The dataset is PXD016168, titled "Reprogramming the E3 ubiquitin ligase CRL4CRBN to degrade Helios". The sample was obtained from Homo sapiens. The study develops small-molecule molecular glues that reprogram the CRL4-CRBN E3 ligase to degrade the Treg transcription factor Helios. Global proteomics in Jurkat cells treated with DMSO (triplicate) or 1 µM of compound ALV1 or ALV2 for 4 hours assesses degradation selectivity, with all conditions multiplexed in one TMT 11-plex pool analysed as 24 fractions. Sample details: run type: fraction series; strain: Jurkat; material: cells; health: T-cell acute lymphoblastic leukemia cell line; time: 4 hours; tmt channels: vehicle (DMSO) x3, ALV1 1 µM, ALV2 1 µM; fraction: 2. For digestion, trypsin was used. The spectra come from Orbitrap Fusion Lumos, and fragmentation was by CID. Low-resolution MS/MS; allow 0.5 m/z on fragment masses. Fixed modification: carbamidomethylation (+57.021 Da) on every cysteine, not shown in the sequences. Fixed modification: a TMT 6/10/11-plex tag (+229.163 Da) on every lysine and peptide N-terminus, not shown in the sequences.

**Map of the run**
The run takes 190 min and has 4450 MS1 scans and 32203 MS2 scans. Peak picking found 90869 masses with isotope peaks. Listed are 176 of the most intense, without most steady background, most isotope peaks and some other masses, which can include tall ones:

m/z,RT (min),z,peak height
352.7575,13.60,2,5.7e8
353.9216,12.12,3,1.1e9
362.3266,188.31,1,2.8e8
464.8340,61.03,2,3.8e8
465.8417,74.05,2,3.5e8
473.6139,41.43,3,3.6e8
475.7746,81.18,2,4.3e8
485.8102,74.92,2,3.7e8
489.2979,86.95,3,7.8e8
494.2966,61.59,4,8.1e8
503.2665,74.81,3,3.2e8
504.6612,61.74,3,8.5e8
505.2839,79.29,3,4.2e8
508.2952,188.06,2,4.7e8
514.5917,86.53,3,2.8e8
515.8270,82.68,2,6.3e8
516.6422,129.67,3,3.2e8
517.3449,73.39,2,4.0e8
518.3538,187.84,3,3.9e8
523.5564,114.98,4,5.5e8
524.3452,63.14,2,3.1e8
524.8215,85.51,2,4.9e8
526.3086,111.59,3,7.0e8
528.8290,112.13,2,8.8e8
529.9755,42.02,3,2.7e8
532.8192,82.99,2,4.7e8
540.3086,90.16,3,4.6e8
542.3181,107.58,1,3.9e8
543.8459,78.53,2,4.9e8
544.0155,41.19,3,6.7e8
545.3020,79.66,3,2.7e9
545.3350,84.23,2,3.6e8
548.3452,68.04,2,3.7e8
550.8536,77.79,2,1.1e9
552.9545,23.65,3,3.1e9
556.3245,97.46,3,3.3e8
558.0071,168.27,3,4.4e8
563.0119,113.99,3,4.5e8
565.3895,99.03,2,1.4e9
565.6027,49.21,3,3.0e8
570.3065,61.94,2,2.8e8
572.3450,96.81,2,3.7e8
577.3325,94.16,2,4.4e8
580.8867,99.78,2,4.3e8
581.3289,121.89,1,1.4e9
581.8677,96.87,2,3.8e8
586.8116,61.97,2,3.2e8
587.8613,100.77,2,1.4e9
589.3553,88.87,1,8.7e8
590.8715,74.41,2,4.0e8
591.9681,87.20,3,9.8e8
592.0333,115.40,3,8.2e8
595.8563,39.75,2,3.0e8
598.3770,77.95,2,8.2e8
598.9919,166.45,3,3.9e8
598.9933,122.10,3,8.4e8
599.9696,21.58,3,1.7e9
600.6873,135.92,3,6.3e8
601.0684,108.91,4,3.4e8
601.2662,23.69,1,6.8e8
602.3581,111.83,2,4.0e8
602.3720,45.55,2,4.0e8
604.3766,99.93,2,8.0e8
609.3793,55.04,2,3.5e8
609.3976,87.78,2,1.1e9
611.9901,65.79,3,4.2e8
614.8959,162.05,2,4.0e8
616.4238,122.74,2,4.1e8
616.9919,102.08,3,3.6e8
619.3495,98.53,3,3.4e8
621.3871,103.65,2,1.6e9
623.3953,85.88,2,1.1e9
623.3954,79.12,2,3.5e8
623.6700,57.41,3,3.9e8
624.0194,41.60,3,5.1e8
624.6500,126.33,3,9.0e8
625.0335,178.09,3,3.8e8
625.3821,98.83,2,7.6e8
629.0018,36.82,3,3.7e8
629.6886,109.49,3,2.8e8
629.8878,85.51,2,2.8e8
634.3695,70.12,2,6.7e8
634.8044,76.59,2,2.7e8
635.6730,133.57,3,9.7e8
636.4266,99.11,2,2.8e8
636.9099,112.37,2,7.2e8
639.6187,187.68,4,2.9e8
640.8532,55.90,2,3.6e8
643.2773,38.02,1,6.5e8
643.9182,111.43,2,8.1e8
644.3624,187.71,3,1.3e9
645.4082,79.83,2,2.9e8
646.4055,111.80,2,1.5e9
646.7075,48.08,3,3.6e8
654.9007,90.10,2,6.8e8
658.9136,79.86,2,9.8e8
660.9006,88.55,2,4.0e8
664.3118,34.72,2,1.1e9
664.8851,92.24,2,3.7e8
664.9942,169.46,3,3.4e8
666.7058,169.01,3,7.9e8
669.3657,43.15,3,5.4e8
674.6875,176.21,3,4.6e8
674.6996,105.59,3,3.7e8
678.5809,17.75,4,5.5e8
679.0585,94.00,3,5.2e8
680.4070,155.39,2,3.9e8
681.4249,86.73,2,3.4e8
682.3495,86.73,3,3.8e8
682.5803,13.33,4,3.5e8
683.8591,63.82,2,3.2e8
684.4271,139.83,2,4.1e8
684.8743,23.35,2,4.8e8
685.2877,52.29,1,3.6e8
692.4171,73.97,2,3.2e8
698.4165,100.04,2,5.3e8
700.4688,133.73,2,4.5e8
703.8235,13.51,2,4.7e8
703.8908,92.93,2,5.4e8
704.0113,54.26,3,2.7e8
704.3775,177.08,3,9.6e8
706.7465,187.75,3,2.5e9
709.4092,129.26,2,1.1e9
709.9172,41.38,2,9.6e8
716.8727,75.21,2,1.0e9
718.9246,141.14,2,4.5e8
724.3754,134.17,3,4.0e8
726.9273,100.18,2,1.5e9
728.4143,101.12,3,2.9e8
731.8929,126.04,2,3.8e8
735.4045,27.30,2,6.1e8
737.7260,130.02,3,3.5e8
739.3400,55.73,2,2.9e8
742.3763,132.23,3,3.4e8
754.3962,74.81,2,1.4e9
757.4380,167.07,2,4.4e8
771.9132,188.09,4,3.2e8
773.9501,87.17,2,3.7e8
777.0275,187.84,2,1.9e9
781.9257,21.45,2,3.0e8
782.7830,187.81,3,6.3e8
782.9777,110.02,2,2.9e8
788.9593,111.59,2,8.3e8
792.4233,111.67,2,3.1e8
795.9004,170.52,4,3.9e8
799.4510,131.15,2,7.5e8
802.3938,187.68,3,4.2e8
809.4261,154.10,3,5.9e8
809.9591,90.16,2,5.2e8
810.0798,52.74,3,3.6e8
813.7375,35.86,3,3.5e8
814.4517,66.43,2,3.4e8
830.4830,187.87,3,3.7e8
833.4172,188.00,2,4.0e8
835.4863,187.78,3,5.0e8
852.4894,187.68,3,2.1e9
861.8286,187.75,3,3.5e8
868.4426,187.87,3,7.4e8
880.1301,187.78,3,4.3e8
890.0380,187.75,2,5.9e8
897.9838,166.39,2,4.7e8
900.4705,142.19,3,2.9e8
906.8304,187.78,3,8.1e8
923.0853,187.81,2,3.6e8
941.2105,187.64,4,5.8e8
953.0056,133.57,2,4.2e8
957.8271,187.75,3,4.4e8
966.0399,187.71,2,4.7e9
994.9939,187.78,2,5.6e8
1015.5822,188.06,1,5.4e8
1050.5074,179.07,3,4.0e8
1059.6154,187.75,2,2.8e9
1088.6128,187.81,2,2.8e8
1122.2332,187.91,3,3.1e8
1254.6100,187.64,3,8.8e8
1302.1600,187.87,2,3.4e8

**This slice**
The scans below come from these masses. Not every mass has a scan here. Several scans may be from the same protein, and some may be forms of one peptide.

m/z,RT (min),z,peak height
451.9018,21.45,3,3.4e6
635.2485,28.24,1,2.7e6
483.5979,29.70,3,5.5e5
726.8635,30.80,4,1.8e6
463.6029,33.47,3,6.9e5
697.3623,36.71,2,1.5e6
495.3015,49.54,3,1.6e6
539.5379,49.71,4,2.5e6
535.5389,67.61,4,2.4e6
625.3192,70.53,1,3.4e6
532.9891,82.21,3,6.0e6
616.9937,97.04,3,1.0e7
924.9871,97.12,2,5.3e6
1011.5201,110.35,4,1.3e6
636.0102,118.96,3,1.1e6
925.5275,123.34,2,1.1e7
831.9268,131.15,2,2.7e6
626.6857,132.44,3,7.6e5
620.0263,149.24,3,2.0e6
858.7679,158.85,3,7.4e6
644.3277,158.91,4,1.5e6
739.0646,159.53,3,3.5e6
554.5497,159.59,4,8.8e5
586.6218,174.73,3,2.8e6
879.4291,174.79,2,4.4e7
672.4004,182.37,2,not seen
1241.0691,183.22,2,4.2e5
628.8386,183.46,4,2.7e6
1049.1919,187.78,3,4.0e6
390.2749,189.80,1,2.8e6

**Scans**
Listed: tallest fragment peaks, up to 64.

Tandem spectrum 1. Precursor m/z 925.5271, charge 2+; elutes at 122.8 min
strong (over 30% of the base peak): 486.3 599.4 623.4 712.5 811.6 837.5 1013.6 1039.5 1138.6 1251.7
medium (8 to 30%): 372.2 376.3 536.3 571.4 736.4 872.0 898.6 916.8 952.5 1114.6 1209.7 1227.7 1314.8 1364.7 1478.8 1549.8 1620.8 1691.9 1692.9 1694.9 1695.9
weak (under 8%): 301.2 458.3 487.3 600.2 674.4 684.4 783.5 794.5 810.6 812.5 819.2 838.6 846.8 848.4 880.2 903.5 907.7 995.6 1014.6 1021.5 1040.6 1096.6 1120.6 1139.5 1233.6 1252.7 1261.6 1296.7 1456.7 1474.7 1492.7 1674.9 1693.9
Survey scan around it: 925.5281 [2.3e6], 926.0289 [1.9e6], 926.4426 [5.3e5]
Proposed sequence: AANILVSDTLSCK (99%)
From: Tyrosine-protein kinase Lck (LCK, P06239)
Peaks accounted for:
301.2  b(1)
372.2  b(2)
376.3  y(1)
458.3  a(3)
486.3  b(3)
487.3  b(3) isotope
536.3  y(2)
571.4  a(4)
599.4  b(4)
600.2  b(4) isotope
623.4  y(3)
684.4  a(5)
712.5  b(5)
736.4  y(4)
783.5  a(6)
794.5  b(6)-NH3
811.6  b(6)
812.5  b(6) isotope
837.5  y(5)
838.6  y(5) isotope
898.6  b(7)
916.8  parent-H2O++
952.5  y(6)
995.6  b(8)-H2O
1013.6  b(8)
1014.6  b(8) isotope
1021.5  y(7)-H2O
1039.5  y(7)
1040.6  y(7) isotope
1096.6  b(9)-H2O
1114.6  b(9)
1120.6  y(8)-H2O
1138.6  y(8)
1139.5  y(8) isotope
1209.7  b(10)-H2O
1227.7  b(10)
1251.7  y(9)
1252.7  y(9) isotope
1296.7  b(11)-H2O
1314.8  b(11)
1364.7  y(10)
1456.7  b(12)-H2O
1474.7  b(12)
1478.8  y(11)
1549.8  y(12)

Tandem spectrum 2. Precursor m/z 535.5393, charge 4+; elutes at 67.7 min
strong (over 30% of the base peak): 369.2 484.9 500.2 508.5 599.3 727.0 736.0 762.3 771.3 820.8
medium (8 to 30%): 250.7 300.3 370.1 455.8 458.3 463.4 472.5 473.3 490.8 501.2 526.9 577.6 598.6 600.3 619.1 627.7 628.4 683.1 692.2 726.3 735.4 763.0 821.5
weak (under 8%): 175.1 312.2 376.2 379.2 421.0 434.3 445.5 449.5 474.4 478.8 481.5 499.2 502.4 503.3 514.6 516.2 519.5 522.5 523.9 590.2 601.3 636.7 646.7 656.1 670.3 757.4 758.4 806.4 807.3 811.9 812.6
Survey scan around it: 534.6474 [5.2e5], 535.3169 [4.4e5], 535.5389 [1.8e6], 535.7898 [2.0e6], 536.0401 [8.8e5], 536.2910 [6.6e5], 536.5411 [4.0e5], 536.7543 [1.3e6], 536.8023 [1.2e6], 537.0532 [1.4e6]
Proposed sequence: LATGFSHPLTQSAVMGHR (99%)
From: Cytochrome b-245 chaperone 1 (CYBC1, Q9BQA9)
Peaks accounted for:
175.1  y(1)
250.7  y(4)++
300.3  y(5)++
312.2  y(2)
369.2  y(3)
370.1  y(3) isotope
472.5  b(7)++
500.2  y(4)
501.2  y(4) isotope
577.6  b(9)++
599.3  y(5)
600.3  y(5) isotope
619.1  b(10)-H2O++
627.7  b(10)++
670.3  y(6)
683.1  b(11)-H2O++
692.2  b(11)++
735.4  b(12)++
757.4  y(7)
758.4  y(7) isotope
771.3  b(13)++
806.4  b(6)
820.8  b(14)++

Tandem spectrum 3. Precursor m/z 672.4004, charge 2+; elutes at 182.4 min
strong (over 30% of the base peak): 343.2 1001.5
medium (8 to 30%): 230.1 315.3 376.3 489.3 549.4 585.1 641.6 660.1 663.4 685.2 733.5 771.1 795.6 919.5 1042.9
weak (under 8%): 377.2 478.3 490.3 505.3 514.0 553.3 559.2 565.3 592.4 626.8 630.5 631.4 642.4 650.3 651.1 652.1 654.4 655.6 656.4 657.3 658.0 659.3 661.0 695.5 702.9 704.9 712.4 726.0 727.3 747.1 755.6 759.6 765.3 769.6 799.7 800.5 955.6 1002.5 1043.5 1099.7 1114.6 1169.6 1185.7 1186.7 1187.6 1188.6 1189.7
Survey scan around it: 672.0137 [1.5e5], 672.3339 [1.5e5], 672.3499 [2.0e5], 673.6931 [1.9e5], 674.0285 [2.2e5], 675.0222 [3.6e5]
Proposed sequence: IPLLECLTR (55%)
From: RB1-inducible coiled-coil protein 1 (RB1CC1, Q8TDY2), if the peptide is right
Peaks accounted for:
315.3  a(1)
343.2  b(1)
549.4  y(4)
553.3  b(3)
663.4  parent-H2O++
795.6  b(5)
955.6  b(6)
1001.5  y(8)
1002.5  y(8) isotope
1169.6  b(8)

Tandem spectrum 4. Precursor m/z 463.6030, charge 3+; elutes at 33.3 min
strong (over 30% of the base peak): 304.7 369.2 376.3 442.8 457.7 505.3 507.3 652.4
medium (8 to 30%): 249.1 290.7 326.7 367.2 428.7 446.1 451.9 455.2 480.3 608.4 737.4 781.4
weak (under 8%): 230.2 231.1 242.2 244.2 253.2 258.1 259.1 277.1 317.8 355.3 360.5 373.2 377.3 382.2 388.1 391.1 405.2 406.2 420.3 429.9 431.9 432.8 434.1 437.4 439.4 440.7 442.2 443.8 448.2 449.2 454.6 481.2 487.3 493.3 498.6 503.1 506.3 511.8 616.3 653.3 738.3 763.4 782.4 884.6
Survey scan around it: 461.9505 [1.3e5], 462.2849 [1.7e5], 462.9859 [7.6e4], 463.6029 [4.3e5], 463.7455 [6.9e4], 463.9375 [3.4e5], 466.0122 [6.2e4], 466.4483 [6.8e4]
Proposed sequence: HIQEFEK (99%)
From: RB1-inducible coiled-coil protein 1 (RB1CC1, Q8TDY2)
Peaks accounted for:
304.7  b(3)++
326.7  y(3)++
367.2  b(1)
369.2  b(4)++
376.3  y(1)
377.3  y(1) isotope
391.1  y(4)++
442.8  b(5)++
455.2  y(5)++
457.7  parent-H2O+++
480.3  b(2)
481.2  b(2) isotope
487.3  y(2)-H2O
505.3  y(2)
506.3  y(2) isotope
507.3  b(6)++
511.8  y(6)++
608.4  b(3)
652.4  y(3)
653.3  y(3) isotope
737.4  b(4)
738.3  b(4) isotope
763.4  y(4)-H2O
781.4  y(4)
782.4  y(4) isotope
884.6  b(5)

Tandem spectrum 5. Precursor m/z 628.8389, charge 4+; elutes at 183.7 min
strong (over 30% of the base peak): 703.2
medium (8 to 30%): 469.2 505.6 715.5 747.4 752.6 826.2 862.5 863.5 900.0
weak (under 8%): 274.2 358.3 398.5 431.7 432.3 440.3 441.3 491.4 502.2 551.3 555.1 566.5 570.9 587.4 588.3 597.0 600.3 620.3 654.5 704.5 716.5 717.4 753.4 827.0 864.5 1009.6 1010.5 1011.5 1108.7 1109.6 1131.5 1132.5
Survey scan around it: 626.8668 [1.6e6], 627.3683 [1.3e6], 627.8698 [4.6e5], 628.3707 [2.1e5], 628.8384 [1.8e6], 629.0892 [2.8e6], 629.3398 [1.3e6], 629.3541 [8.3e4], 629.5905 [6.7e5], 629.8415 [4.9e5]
Proposed sequence: PLFQFFVPDALNDRHPDVR (99%)
From: Stalled ribosome sensor GCN1 (GCN1, Q92616)
Peaks accounted for:
274.2  y(2)
358.3  b(4)++
440.3  b(2)
441.3  b(2) isotope
469.2  y(12)+++ or y(4)-NH3
505.6  b(6)++
551.3  y(14)+++
587.4  b(3)
588.3  b(3) isotope
597.0  y(10)++
703.2  y(12)++
715.5  b(4)
716.5  b(4) isotope
747.4  b(17)+++
752.6  y(13)++
826.2  y(14)++
862.5  b(5)
863.5  b(5) isotope
1009.6  b(6)
1108.7  b(7)

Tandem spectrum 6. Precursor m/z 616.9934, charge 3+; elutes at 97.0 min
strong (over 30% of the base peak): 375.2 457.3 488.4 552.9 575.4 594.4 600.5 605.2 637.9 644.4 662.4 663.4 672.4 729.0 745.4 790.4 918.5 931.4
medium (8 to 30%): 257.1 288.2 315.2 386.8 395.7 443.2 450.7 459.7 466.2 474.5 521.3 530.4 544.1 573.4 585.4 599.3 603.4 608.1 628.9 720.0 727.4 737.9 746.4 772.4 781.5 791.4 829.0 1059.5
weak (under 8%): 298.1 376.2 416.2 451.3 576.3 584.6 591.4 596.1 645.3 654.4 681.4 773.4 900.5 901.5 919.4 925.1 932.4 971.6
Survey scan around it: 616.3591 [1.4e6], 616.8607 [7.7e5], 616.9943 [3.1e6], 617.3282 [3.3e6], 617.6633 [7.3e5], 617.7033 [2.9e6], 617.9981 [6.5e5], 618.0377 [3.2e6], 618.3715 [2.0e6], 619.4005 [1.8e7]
Proposed sequence: EDVATWQQSSLSLR (99%)
From: Nucleolar protein 14 (NOP14, P78316)
Peaks accounted for:
288.2  y(2) or y(5)++
375.2  y(3)
376.2  y(3) isotope
386.8  y(7)-H2O++
395.7  y(7)++
459.7  y(8)++
466.2  b(6)++
488.4  y(4)
521.3  b(7)-H2O++
530.4  b(7)++
552.9  y(9)++
573.4  b(3)
575.4  y(5)
576.3  y(5) isotope
585.4  b(8)-H2O++
594.4  b(8)++
603.4  y(10)++
628.9  b(9)-H2O++
637.9  b(9)++
644.4  b(4)
662.4  y(6)
663.4  y(6) isotope
672.4  b(10)-H2O++
681.4  b(10)++
727.4  b(5)-H2O
729.0  b(11)-H2O++
737.9  b(11)++
745.4  b(5)
746.4  b(5) isotope
772.4  b(12)-H2O++ or y(7)-H2O
781.5  b(12)++
790.4  y(7)
791.4  y(7) isotope
829.0  b(13)-H2O++
900.5  y(8)-H2O
918.5  y(8)
919.4  y(8) isotope
931.4  b(6)
932.4  b(6) isotope
1059.5  b(7)

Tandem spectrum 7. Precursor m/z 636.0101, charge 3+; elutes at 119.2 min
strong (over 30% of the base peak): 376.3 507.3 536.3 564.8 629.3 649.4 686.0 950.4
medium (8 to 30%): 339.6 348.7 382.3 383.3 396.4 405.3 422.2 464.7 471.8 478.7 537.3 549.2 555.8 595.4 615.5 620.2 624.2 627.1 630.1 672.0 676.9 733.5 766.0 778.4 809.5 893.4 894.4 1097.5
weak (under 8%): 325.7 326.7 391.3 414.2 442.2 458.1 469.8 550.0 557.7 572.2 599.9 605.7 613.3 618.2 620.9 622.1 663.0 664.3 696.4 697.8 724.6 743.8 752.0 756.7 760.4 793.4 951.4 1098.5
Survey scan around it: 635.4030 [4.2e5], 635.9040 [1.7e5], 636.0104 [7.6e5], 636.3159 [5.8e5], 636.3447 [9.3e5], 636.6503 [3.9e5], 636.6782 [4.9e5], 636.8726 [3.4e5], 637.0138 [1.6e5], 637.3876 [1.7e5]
Proposed sequence: S[Formyl]LHTLFGDELCK (85%)
From: Albumin (ALB, P02769, Bos taurus), a common contaminant
Peaks accounted for:
348.7  b(4)++
376.3  y(1)
405.3  b(5)++
469.8  b(6)-H2O++
478.7  b(6)++
507.3  b(7)++
536.3  y(2)
537.3  y(2) isotope
549.2  y(7)++
555.8  b(8)-H2O++
564.8  b(8)++
595.4  b(3)
629.3  b(9)++
649.4  y(3)
676.9  b(10)-H2O++
686.0  b(10)++
696.4  b(4)
760.4  y(4)-H2O
766.0  b(11)++
778.4  y(4)
809.5  b(5)
893.4  y(5)
950.4  y(6)
951.4  y(6) isotope
1097.5  y(7)
1098.5  y(7) isotope

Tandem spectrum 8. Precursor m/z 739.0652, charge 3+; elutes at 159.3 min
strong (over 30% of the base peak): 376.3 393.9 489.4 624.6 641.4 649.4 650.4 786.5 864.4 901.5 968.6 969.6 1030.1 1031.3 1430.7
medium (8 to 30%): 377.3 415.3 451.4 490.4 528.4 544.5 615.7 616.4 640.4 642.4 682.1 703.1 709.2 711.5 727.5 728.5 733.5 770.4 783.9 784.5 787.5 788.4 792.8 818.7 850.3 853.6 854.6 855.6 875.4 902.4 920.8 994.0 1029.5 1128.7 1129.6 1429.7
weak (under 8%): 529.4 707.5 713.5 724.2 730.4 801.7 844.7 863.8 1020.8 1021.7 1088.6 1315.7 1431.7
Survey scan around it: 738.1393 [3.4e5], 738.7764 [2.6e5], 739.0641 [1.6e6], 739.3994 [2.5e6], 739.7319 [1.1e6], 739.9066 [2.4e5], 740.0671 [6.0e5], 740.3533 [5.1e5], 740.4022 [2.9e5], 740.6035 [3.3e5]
Proposed sequence: GQLLVLDCWDHCIK (99%)
From: E3 ubiquitin-protein ligase TRIM32 (TRIM32, Q13049)
Peaks accounted for:
376.3  y(1)
377.3  y(1) isotope
393.9  y(4)++
415.3  b(2)
451.4  y(5)++
489.4  y(2)
490.4  y(2) isotope
528.4  b(3)
529.4  b(3) isotope
544.5  y(6)++
624.6  y(7)++
641.4  b(4)
642.4  b(4) isotope
649.4  y(3)
650.4  y(3) isotope
682.1  y(8)++
733.5  parent-H2O+++
783.9  b(11)++
786.5  y(4)
844.7  y(11)++
853.6  b(6)
863.8  b(12)++
901.5  y(5)
902.4  y(5) isotope
920.8  b(13)++
968.6  b(7)
1128.7  b(8)
1429.7  b(10)

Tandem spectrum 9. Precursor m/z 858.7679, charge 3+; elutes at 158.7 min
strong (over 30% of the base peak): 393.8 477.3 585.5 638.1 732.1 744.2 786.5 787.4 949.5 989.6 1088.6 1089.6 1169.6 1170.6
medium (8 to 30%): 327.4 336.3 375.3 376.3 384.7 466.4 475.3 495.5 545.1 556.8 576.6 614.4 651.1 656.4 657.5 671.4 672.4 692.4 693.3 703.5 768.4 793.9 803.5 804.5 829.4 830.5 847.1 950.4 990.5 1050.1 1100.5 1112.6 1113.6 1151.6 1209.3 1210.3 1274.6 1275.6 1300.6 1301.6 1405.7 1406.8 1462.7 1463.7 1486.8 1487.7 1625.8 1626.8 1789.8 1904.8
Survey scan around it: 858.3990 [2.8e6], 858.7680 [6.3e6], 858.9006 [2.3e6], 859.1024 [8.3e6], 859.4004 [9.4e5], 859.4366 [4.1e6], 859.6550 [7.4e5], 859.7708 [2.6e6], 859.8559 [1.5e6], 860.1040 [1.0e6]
Proposed sequence: LGAGQFGEVWMGYYN[Deamidated]GHTK (98%)
From: Tyrosine-protein kinase Lck (LCK, P06239)
Peaks accounted for:
336.3  y(4)++
376.3  y(1)
393.8  y(5)++
475.3  y(6)++
477.3  y(2)
495.5  b(8)++
545.1  b(9)++
556.8  y(7)++
614.4  y(3)
638.1  b(10)++
651.1  y(9)++
656.4  b(5)
657.5  b(5) isotope
671.4  y(4)
672.4  y(4) isotope
703.5  b(11)++
732.1  b(12)++
744.2  y(10)++
768.4  y(5)-H2O
786.5  y(5)
787.4  y(5) isotope
793.9  y(11)++
803.5  b(6)
804.5  b(6) isotope
949.5  y(6)
950.4  y(6) isotope
989.6  b(8)
990.5  b(8) isotope
1088.6  b(9)
1089.6  b(9) isotope
1100.5  b(18)++
1112.6  y(7)
1113.6  y(7) isotope
1151.6  y(8)-H2O
1169.6  y(8)
1274.6  b(10)
1275.6  b(10) isotope
1300.6  y(9)
1301.6  y(9) isotope
1405.7  b(11)
1462.7  b(12)
1463.7  b(12) isotope
1486.8  y(10)
1625.8  b(13)

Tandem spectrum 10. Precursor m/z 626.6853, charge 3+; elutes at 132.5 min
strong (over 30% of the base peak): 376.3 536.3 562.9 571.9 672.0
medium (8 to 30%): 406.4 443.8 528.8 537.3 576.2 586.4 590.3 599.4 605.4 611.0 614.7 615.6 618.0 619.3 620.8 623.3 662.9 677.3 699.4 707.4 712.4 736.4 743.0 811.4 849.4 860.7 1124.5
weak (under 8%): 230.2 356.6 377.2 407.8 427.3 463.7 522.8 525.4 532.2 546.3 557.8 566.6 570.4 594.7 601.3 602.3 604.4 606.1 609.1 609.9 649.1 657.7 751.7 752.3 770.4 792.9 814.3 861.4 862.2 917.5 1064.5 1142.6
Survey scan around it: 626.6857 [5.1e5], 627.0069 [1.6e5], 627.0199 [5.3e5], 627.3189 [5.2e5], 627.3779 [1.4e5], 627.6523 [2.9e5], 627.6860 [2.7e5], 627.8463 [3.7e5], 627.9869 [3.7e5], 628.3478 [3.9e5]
Relative to scan 1, the neutral mass is about 27.99 Da heavier. The peaks in common include scan 1's b(4), b(5), b(6), y(1), y(2), y(3) and y(4). Shifted by that mass: scan 1's b(9) to 1142.6.
Proposed sequence: AANILVS[Formyl]DTLSCK (80%); or AANILVSDT[Formyl]LSCK (10%)
From: Tyrosine-protein kinase Lck (LCK, P06239)
Fragments explained for the first candidate:
376.3  y(1)
377.2  y(1) isotope
406.4  b(6)++
525.4  y(7)-H2O++
536.3  y(2)
537.3  y(2) isotope
562.9  b(9)-H2O++
571.9  b(9)++
599.4  b(4)
605.4  y(3)-H2O
619.3  b(10)-H2O++
620.8  parent-H2O+++
623.3  y(3)
662.9  b(11)-H2O++
672.0  b(11)++
712.4  b(5)
736.4  y(4)
743.0  b(12)-H2O++
811.4  b(6)
1142.6  b(9)

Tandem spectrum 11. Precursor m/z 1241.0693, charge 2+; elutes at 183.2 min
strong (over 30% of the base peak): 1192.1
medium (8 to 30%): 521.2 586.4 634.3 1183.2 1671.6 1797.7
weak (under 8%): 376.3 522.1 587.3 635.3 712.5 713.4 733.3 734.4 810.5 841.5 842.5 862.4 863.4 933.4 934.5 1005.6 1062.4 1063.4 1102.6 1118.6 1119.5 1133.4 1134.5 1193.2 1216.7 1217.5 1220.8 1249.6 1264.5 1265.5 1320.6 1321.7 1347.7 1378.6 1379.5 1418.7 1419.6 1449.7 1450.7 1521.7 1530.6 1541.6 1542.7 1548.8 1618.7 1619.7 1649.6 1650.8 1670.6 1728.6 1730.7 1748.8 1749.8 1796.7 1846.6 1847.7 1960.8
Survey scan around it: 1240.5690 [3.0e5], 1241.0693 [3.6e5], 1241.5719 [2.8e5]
Proposed sequence: unknown

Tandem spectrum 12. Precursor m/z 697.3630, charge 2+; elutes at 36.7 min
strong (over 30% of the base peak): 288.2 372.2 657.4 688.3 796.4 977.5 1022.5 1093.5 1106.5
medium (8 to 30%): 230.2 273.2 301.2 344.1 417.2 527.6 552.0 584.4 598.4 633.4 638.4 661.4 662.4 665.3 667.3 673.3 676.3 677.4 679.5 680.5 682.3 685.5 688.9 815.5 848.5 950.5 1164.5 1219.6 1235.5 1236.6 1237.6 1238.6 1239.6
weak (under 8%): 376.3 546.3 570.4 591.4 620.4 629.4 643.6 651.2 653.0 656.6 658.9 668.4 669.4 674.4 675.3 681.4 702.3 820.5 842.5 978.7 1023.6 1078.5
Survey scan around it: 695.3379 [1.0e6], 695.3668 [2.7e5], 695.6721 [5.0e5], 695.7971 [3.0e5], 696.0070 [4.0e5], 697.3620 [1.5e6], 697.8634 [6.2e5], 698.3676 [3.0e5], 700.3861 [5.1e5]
Proposed sequence: AAPESYEELR (99%)
From: Nucleolar protein 14 (NOP14, P78316)
Peaks accounted for:
273.2  a(1)
288.2  y(2)
301.2  b(1)
344.1  a(2)
372.2  b(2)
417.2  y(3)
546.3  y(4)
570.4  a(4)
598.4  b(4)
657.4  a(5)
667.3  b(5)-H2O
668.4  b(5)-H2O isotope
685.5  b(5)
688.3  parent-H2O++
796.4  y(6)
820.5  a(6)
848.5  b(6)
977.5  b(7)
1022.5  y(8)
1023.6  y(8) isotope
1078.5  a(8)
1093.5  y(9)
1106.5  b(8)
1219.6  b(9)

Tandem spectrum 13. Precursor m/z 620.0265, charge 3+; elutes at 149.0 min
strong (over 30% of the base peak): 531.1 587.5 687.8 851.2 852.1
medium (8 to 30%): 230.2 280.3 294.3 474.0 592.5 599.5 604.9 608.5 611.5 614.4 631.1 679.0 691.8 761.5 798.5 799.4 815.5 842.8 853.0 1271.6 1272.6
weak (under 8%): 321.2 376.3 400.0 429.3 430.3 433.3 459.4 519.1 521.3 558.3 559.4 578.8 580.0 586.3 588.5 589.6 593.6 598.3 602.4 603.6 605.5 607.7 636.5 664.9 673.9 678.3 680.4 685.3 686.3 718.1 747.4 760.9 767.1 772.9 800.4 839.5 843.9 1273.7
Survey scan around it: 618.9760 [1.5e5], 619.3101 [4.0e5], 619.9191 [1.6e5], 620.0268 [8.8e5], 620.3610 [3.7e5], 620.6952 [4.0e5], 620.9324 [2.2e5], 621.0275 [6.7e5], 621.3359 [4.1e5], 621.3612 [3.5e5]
Proposed sequence: KPGGFDISLFYR (99%)
From: X-ray repair cross-complementing protein 6 (XRCC6, P12956)
Peaks accounted for:
294.3  b(1)++
321.2  y(2)-NH3
531.1  b(6)++ or y(8)++
587.5  b(1) or b(7)++
598.3  y(4)
614.4  parent-H2O+++
631.1  b(8)++
636.5  y(11)++
685.3  y(5)
687.8  b(9)++
798.5  y(6) or b(4)
842.8  b(11)++
1271.6  y(11)

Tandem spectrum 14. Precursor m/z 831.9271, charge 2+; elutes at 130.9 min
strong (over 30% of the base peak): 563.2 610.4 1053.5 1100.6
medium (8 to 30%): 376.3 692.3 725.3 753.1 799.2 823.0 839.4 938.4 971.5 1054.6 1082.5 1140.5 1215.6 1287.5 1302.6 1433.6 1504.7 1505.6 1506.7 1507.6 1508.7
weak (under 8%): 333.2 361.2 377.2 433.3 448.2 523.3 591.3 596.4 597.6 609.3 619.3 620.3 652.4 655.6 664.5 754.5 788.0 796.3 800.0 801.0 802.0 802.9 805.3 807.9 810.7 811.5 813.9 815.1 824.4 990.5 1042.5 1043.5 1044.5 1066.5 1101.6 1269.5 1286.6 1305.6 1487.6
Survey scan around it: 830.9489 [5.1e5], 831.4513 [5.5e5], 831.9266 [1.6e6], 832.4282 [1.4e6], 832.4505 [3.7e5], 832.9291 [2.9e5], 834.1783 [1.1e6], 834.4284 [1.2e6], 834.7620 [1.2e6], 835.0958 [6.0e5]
Proposed sequence: MSDEFVDSFK (99%)
From: Bcl2-associated agonist of cell death (BAD, Q92934)
Peaks accounted for:
333.2  a(1)
361.2  b(1)
376.3  y(1)
377.2  y(1) isotope
448.2  b(2)
523.3  y(2)
563.2  b(3)
610.4  y(3)
692.3  b(4)
725.3  y(4)
823.0  parent-H2O++
824.4  y(5)
839.4  b(5)
938.4  b(6)
971.5  y(6)
1053.5  b(7)
1054.6  b(7) isotope
1082.5  y(7)-H2O
1100.6  y(7)
1101.6  y(7) isotope
1140.5  b(8)
1215.6  y(8)
1269.5  b(9)-H2O
1287.5  b(9)
1302.6  y(9)

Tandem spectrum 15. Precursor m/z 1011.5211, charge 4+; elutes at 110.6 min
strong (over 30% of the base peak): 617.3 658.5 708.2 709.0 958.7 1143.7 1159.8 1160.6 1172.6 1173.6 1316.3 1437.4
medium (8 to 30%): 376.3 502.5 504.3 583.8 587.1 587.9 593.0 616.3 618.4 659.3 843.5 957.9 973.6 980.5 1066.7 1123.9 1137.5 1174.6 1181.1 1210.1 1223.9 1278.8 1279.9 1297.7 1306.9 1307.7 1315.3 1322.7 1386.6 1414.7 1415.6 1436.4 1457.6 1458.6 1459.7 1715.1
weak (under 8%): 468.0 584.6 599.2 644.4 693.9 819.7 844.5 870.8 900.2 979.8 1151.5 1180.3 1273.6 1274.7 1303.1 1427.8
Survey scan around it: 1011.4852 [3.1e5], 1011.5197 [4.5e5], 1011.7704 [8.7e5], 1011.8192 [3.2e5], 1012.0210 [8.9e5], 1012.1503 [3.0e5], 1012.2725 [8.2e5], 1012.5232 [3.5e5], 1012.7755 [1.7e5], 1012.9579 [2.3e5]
Proposed sequence: SHTPNPASYMVPSSASTSVNNPVSQTPSSGQVIQK (90%)
From: PAN2-PAN3 deadenylation complex subunit PAN3 (PAN3, Q58A45)
Peaks accounted for:
376.3  y(1)
468.0  b(7)++
504.3  y(2)
587.1  y(9)++
593.0  b(9)++
599.2  y(3)-H2O
617.3  y(3)
618.4  y(3) isotope
658.5  b(10)++
708.2  b(11)++
843.5  b(14)++
900.2  y(15)++
1143.7  y(20)++
1172.6  y(9)
1273.6  y(10)
1274.7  y(10) isotope
1315.3  y(24)++
1386.6  a(11)
1414.7  b(11)
1436.4  b(26)++

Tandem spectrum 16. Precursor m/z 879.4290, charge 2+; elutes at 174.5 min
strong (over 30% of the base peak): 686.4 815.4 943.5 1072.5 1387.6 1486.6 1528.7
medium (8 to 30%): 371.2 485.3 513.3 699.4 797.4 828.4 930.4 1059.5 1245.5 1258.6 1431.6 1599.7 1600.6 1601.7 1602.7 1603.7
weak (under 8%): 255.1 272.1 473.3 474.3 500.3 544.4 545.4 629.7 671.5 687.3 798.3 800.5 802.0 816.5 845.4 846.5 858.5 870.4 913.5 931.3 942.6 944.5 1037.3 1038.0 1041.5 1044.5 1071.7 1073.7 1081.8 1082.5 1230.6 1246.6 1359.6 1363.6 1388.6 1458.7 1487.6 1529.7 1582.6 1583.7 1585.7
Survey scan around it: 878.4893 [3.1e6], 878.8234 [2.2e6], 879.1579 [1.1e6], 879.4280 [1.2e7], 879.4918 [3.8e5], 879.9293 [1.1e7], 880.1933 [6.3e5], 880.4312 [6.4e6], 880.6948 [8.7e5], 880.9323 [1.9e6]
Proposed sequence: PWWEDEWEVPR (99%)
From: Tyrosine-protein kinase Lck (LCK, P06239)
Peaks accounted for:
255.1  y(2)-NH3
272.1  y(2)
371.2  y(3)
485.3  a(2)
500.3  y(4)
513.3  b(2)
671.5  a(3)
686.4  y(5)
687.3  y(5) isotope
699.4  b(3)
797.4  y(6)-H2O
800.5  a(4)
815.4  y(6)
816.5  y(6) isotope
828.4  b(4)
870.4  parent-H2O++
930.4  y(7)
931.3  y(7) isotope
943.5  b(5)
944.5  b(5) isotope
1041.5  y(8)-H2O
1044.5  a(6)
1059.5  y(8)
1072.5  b(6)
1230.6  a(7)
1245.5  y(9)
1246.6  y(9) isotope
1258.6  b(7)
1359.6  a(8)
1387.6  b(8)
1388.6  b(8) isotope
1431.6  y(10)
1458.7  a(9)
1486.6  b(9)
1487.6  b(9) isotope
1583.7  b(10)

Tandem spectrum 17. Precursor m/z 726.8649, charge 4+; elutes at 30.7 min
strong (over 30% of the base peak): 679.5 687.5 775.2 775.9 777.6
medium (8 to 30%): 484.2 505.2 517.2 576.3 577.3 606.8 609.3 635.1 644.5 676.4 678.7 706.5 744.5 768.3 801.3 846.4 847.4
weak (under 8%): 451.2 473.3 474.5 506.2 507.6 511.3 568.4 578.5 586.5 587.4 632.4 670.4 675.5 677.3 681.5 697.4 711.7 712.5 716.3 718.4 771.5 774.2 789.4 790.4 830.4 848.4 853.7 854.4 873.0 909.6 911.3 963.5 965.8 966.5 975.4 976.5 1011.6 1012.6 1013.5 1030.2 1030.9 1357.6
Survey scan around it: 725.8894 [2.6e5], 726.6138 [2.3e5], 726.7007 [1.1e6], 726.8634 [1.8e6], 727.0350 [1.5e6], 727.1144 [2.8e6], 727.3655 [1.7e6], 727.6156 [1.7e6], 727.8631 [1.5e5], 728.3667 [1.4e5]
Proposed sequence: GGFAQGGHSQGHVVPGGGLEGGGVASQDR (99%)
From: Scaffold attachment factor B2 (SAFB2, Q14151)
Peaks accounted for:
473.3  b(3)-H2O
505.2  y(4)
506.2  y(4) isotope
517.2  b(14)+++
576.3  y(5)
678.7  y(15)++
775.2  b(14)++
775.9  y(25)-H2O+++
789.4  y(8)
790.4  y(8) isotope
846.4  y(9)
975.4  y(10)
1030.2  b(20)++

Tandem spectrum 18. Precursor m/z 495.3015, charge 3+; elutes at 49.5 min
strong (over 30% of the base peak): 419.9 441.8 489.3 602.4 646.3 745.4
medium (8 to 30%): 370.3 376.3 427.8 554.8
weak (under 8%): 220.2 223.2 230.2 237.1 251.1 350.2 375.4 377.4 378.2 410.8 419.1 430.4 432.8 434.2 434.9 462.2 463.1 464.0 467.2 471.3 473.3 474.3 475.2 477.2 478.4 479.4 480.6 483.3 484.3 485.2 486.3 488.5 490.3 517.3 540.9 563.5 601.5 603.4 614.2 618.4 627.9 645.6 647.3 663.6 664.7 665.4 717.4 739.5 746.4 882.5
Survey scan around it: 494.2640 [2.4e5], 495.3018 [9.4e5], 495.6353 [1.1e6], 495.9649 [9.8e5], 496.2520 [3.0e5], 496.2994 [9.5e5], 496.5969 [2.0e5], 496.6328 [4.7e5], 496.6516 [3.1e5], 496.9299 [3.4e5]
Proposed sequence: ESAEVHLIK (99%)
From: Coiled-coil domain-containing protein 92 (CCDC92, Q53HC0)
Peaks accounted for:
370.3  y(4)++
376.3  y(1)
377.4  y(1) isotope
419.9  y(5)++
432.8  b(6)-H2O++
441.8  b(6)++
484.3  y(6)++
489.3  y(2) or a(3)
517.3  b(3)
602.4  y(3)
603.4  y(3) isotope
646.3  b(4)
647.3  b(4) isotope
745.4  b(5)
746.4  b(5) isotope

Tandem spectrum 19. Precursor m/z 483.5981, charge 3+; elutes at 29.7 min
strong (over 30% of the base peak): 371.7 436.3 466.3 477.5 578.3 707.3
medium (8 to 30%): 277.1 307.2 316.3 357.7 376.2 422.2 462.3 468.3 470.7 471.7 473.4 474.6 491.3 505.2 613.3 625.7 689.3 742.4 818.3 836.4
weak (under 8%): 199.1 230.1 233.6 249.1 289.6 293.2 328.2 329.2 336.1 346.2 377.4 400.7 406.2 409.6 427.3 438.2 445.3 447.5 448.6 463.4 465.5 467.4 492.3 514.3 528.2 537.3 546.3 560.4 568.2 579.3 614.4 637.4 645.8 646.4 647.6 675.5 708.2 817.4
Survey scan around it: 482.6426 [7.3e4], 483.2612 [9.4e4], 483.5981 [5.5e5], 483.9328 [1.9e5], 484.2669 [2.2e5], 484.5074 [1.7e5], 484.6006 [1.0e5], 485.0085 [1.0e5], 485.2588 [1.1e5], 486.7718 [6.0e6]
Proposed sequence: VHFEESS[Formyl]K (60%); or VHFEES[Formyl]SK (25%)
From: X-ray repair cross-complementing protein 6 (XRCC6, P12956)
Fragments explained for the first candidate:
307.2  b(3)++
329.2  b(1)
371.7  b(4)++
376.2  y(1)
377.4  y(1) isotope
436.3  b(5)++
466.3  b(2)
467.4  b(2) isotope
470.7  b(6)-H2O++
473.4  y(2)-H2O
477.5  parent-H2O+++
491.3  y(2)
537.3  b(7)++
578.3  y(3)
579.3  y(3) isotope
613.3  b(3)
614.4  b(3) isotope
689.3  y(4)-H2O
707.3  y(4)
708.2  y(4) isotope
742.4  b(4)
836.4  y(5)

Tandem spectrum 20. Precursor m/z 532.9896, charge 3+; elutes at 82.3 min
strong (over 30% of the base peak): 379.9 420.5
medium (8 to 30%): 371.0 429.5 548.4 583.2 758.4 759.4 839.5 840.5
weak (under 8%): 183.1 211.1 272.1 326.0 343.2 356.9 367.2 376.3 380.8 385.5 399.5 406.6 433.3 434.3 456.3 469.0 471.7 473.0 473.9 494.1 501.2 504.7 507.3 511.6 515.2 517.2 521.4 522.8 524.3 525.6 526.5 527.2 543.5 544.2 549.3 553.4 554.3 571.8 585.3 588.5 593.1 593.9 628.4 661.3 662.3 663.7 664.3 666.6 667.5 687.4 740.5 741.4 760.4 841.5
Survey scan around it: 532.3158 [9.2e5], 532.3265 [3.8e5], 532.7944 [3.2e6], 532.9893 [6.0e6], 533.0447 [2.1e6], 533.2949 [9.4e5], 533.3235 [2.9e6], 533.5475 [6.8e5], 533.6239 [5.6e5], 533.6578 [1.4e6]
Proposed sequence: HYPIVPLDGK (99%)
From: Tyrosine-protein kinase Lck (LCK, P06239)
Peaks accounted for:
367.2  b(1)
371.0  b(4)++ or y(5)-H2O++
379.9  y(5)++
420.5  b(5)++
429.5  y(6)++
433.3  y(2)
434.3  y(2) isotope
548.4  y(3)
549.3  y(3) isotope
583.2  b(8)++
758.4  y(5)
839.5  b(5)
840.5  y(6)-NH3
841.5  y(6)-NH3 isotope

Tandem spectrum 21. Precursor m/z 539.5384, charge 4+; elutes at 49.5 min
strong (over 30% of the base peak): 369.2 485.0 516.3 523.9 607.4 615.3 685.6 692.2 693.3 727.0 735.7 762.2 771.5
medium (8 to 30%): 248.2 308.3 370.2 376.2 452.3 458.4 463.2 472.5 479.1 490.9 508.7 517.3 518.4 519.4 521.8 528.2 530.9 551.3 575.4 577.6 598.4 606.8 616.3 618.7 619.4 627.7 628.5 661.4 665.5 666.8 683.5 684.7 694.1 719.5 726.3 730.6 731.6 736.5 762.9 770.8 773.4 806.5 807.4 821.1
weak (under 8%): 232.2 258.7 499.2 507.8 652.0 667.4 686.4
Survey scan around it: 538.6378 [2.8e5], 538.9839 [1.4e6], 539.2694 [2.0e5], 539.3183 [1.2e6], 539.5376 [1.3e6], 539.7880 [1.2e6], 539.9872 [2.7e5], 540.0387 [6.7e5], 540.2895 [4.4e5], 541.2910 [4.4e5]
Against scan 2, the neutral mass is about 16.00 Da heavier. Shared peaks include that scan's b(6), b(7)++, b(9)++, b(11)++, b(12)++ and y(3). Moved by the same mass, divided by the ion's charge: scan 2's y(4) to 516.3, y(4)++ to 258.7, y(5) to 615.3, y(7) to 773.4.
Proposed sequence: LATGFSHPLTQSAVM[Oxidation]GHR (99%)
From: Cytochrome b-245 chaperone 1 (CYBC1, Q9BQA9)
Peaks accounted for:
258.7  y(4)++
369.2  y(3)
370.2  y(3) isotope
472.5  b(7)++
499.2  y(4)-NH3
516.3  y(4)
517.3  y(4) isotope
577.6  b(9)++
606.8  y(11)++
615.3  y(5)
616.3  y(5) isotope
692.2  b(11)++
719.5  b(5)
735.7  b(12)++
762.2  b(13)-H2O++
773.4  y(7)
806.5  b(6)
807.4  b(6) isotope

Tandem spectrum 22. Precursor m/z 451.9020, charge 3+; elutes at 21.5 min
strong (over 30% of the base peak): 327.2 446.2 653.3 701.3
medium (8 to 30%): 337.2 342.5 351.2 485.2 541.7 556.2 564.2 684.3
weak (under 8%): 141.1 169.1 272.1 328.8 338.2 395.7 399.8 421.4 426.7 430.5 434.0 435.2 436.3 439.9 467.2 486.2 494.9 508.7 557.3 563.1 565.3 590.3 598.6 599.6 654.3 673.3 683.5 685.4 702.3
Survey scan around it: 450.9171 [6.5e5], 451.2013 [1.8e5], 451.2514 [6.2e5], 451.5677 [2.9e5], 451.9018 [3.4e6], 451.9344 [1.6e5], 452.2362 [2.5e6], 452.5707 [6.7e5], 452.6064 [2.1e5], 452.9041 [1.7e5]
Proposed sequence: YGNHPAFYR (99%)
From: Glycoprotein endo-alpha-1,2-mannosidase (MANEA, Q5SRI9)
Peaks accounted for:
327.2  y(5)++
342.5  b(4)-H2O++ or b(4)-NH3++
351.2  b(4)++
395.7  y(6)++
435.2  b(6)++
446.2  parent-H2O+++
485.2  y(3)
486.2  y(3) isotope
508.7  b(7)++
556.2  y(4)
557.3  y(4) isotope
564.2  b(3)
565.3  b(3) isotope
653.3  y(5)
654.3  y(5) isotope
684.3  b(4)-NH3
685.4  b(4)-NH3 isotope
701.3  b(4)
702.3  b(4) isotope

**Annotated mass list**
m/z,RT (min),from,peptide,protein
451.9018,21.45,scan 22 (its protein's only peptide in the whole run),YGNHPAFYR,MANEA (rests on one peptide)
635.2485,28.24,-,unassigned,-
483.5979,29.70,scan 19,VHFEESS[Formyl]K (site uncertain),XRCC6
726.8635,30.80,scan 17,GGFAQGGHSQGHVVPGGGLEGGGVASQDR,SAFB2
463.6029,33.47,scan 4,HIQEFEK,RB1CC1
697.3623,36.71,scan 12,AAPESYEELR,NOP14
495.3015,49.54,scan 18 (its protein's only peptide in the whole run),ESAEVHLIK,CCDC92 (rests on one peptide)
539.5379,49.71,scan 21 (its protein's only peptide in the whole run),LATGFSHPLTQSAVM[Oxidation]GHR,CYBC1 (rests on one peptide)
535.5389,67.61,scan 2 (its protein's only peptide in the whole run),LATGFSHPLTQSAVMGHR,CYBC1 (rests on one peptide)
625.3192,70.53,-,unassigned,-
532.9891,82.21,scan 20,HYPIVPLDGK,LCK
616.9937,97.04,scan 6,EDVATWQQSSLSLR,NOP14
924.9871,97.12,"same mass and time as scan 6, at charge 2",EDVATWQQSSLSLR,NOP14
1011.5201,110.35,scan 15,SHTPNPASYMVPSSASTSVNNPVSQTPSSGQVIQK,PAN3
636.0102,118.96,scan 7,S[Formyl]LHTLFGDELCK,"ALB of Bos taurus, a contaminant"
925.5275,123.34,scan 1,AANILVSDTLSCK,LCK
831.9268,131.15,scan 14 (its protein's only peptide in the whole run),MSDEFVDSFK,BAD (rests on one peptide)
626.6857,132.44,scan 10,AANILVS[Formyl]DTLSCK (site uncertain),LCK
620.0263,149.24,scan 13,KPGGFDISLFYR,XRCC6
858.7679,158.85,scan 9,LGAGQFGEVWMGYYN[Deamidated]GHTK,LCK
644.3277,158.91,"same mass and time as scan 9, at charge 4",LGAGQFGEVWMGYYN[Deamidated]GHTK,LCK
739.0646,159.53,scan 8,GQLLVLDCWDHCIK,TRIM32
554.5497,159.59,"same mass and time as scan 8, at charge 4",GQLLVLDCWDHCIK,TRIM32
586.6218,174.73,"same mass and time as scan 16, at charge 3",PWWEDEWEVPR,LCK
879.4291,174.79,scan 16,PWWEDEWEVPR,LCK
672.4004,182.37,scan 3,IPLLECLTR (uncertain),"RB1CC1, if the peptide is right"
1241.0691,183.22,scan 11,unassigned,-
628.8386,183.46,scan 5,PLFQFFVPDALNDRHPDVR,GCN1
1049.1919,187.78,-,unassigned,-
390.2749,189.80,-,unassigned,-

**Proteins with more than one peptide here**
- Scans 1, 9, 10, 16 and 20: 4 peptides of Tyrosine-protein kinase Lck (LCK, P06239). These scans cover residues 24-33, 232-242, 251-269 and 367-379 of its 509 residues.
- Scans 6 and 12: 2 peptides of Nucleolar protein 14 (NOP14, P78316). These scans cover residues 427-436 and 654-667 of its 857 residues.
- Scans 13 and 19: 2 peptides of X-ray repair cross-complementing protein 6 (XRCC6, P12956). These scans cover residues 207-218 and 231-238 of its 609 residues.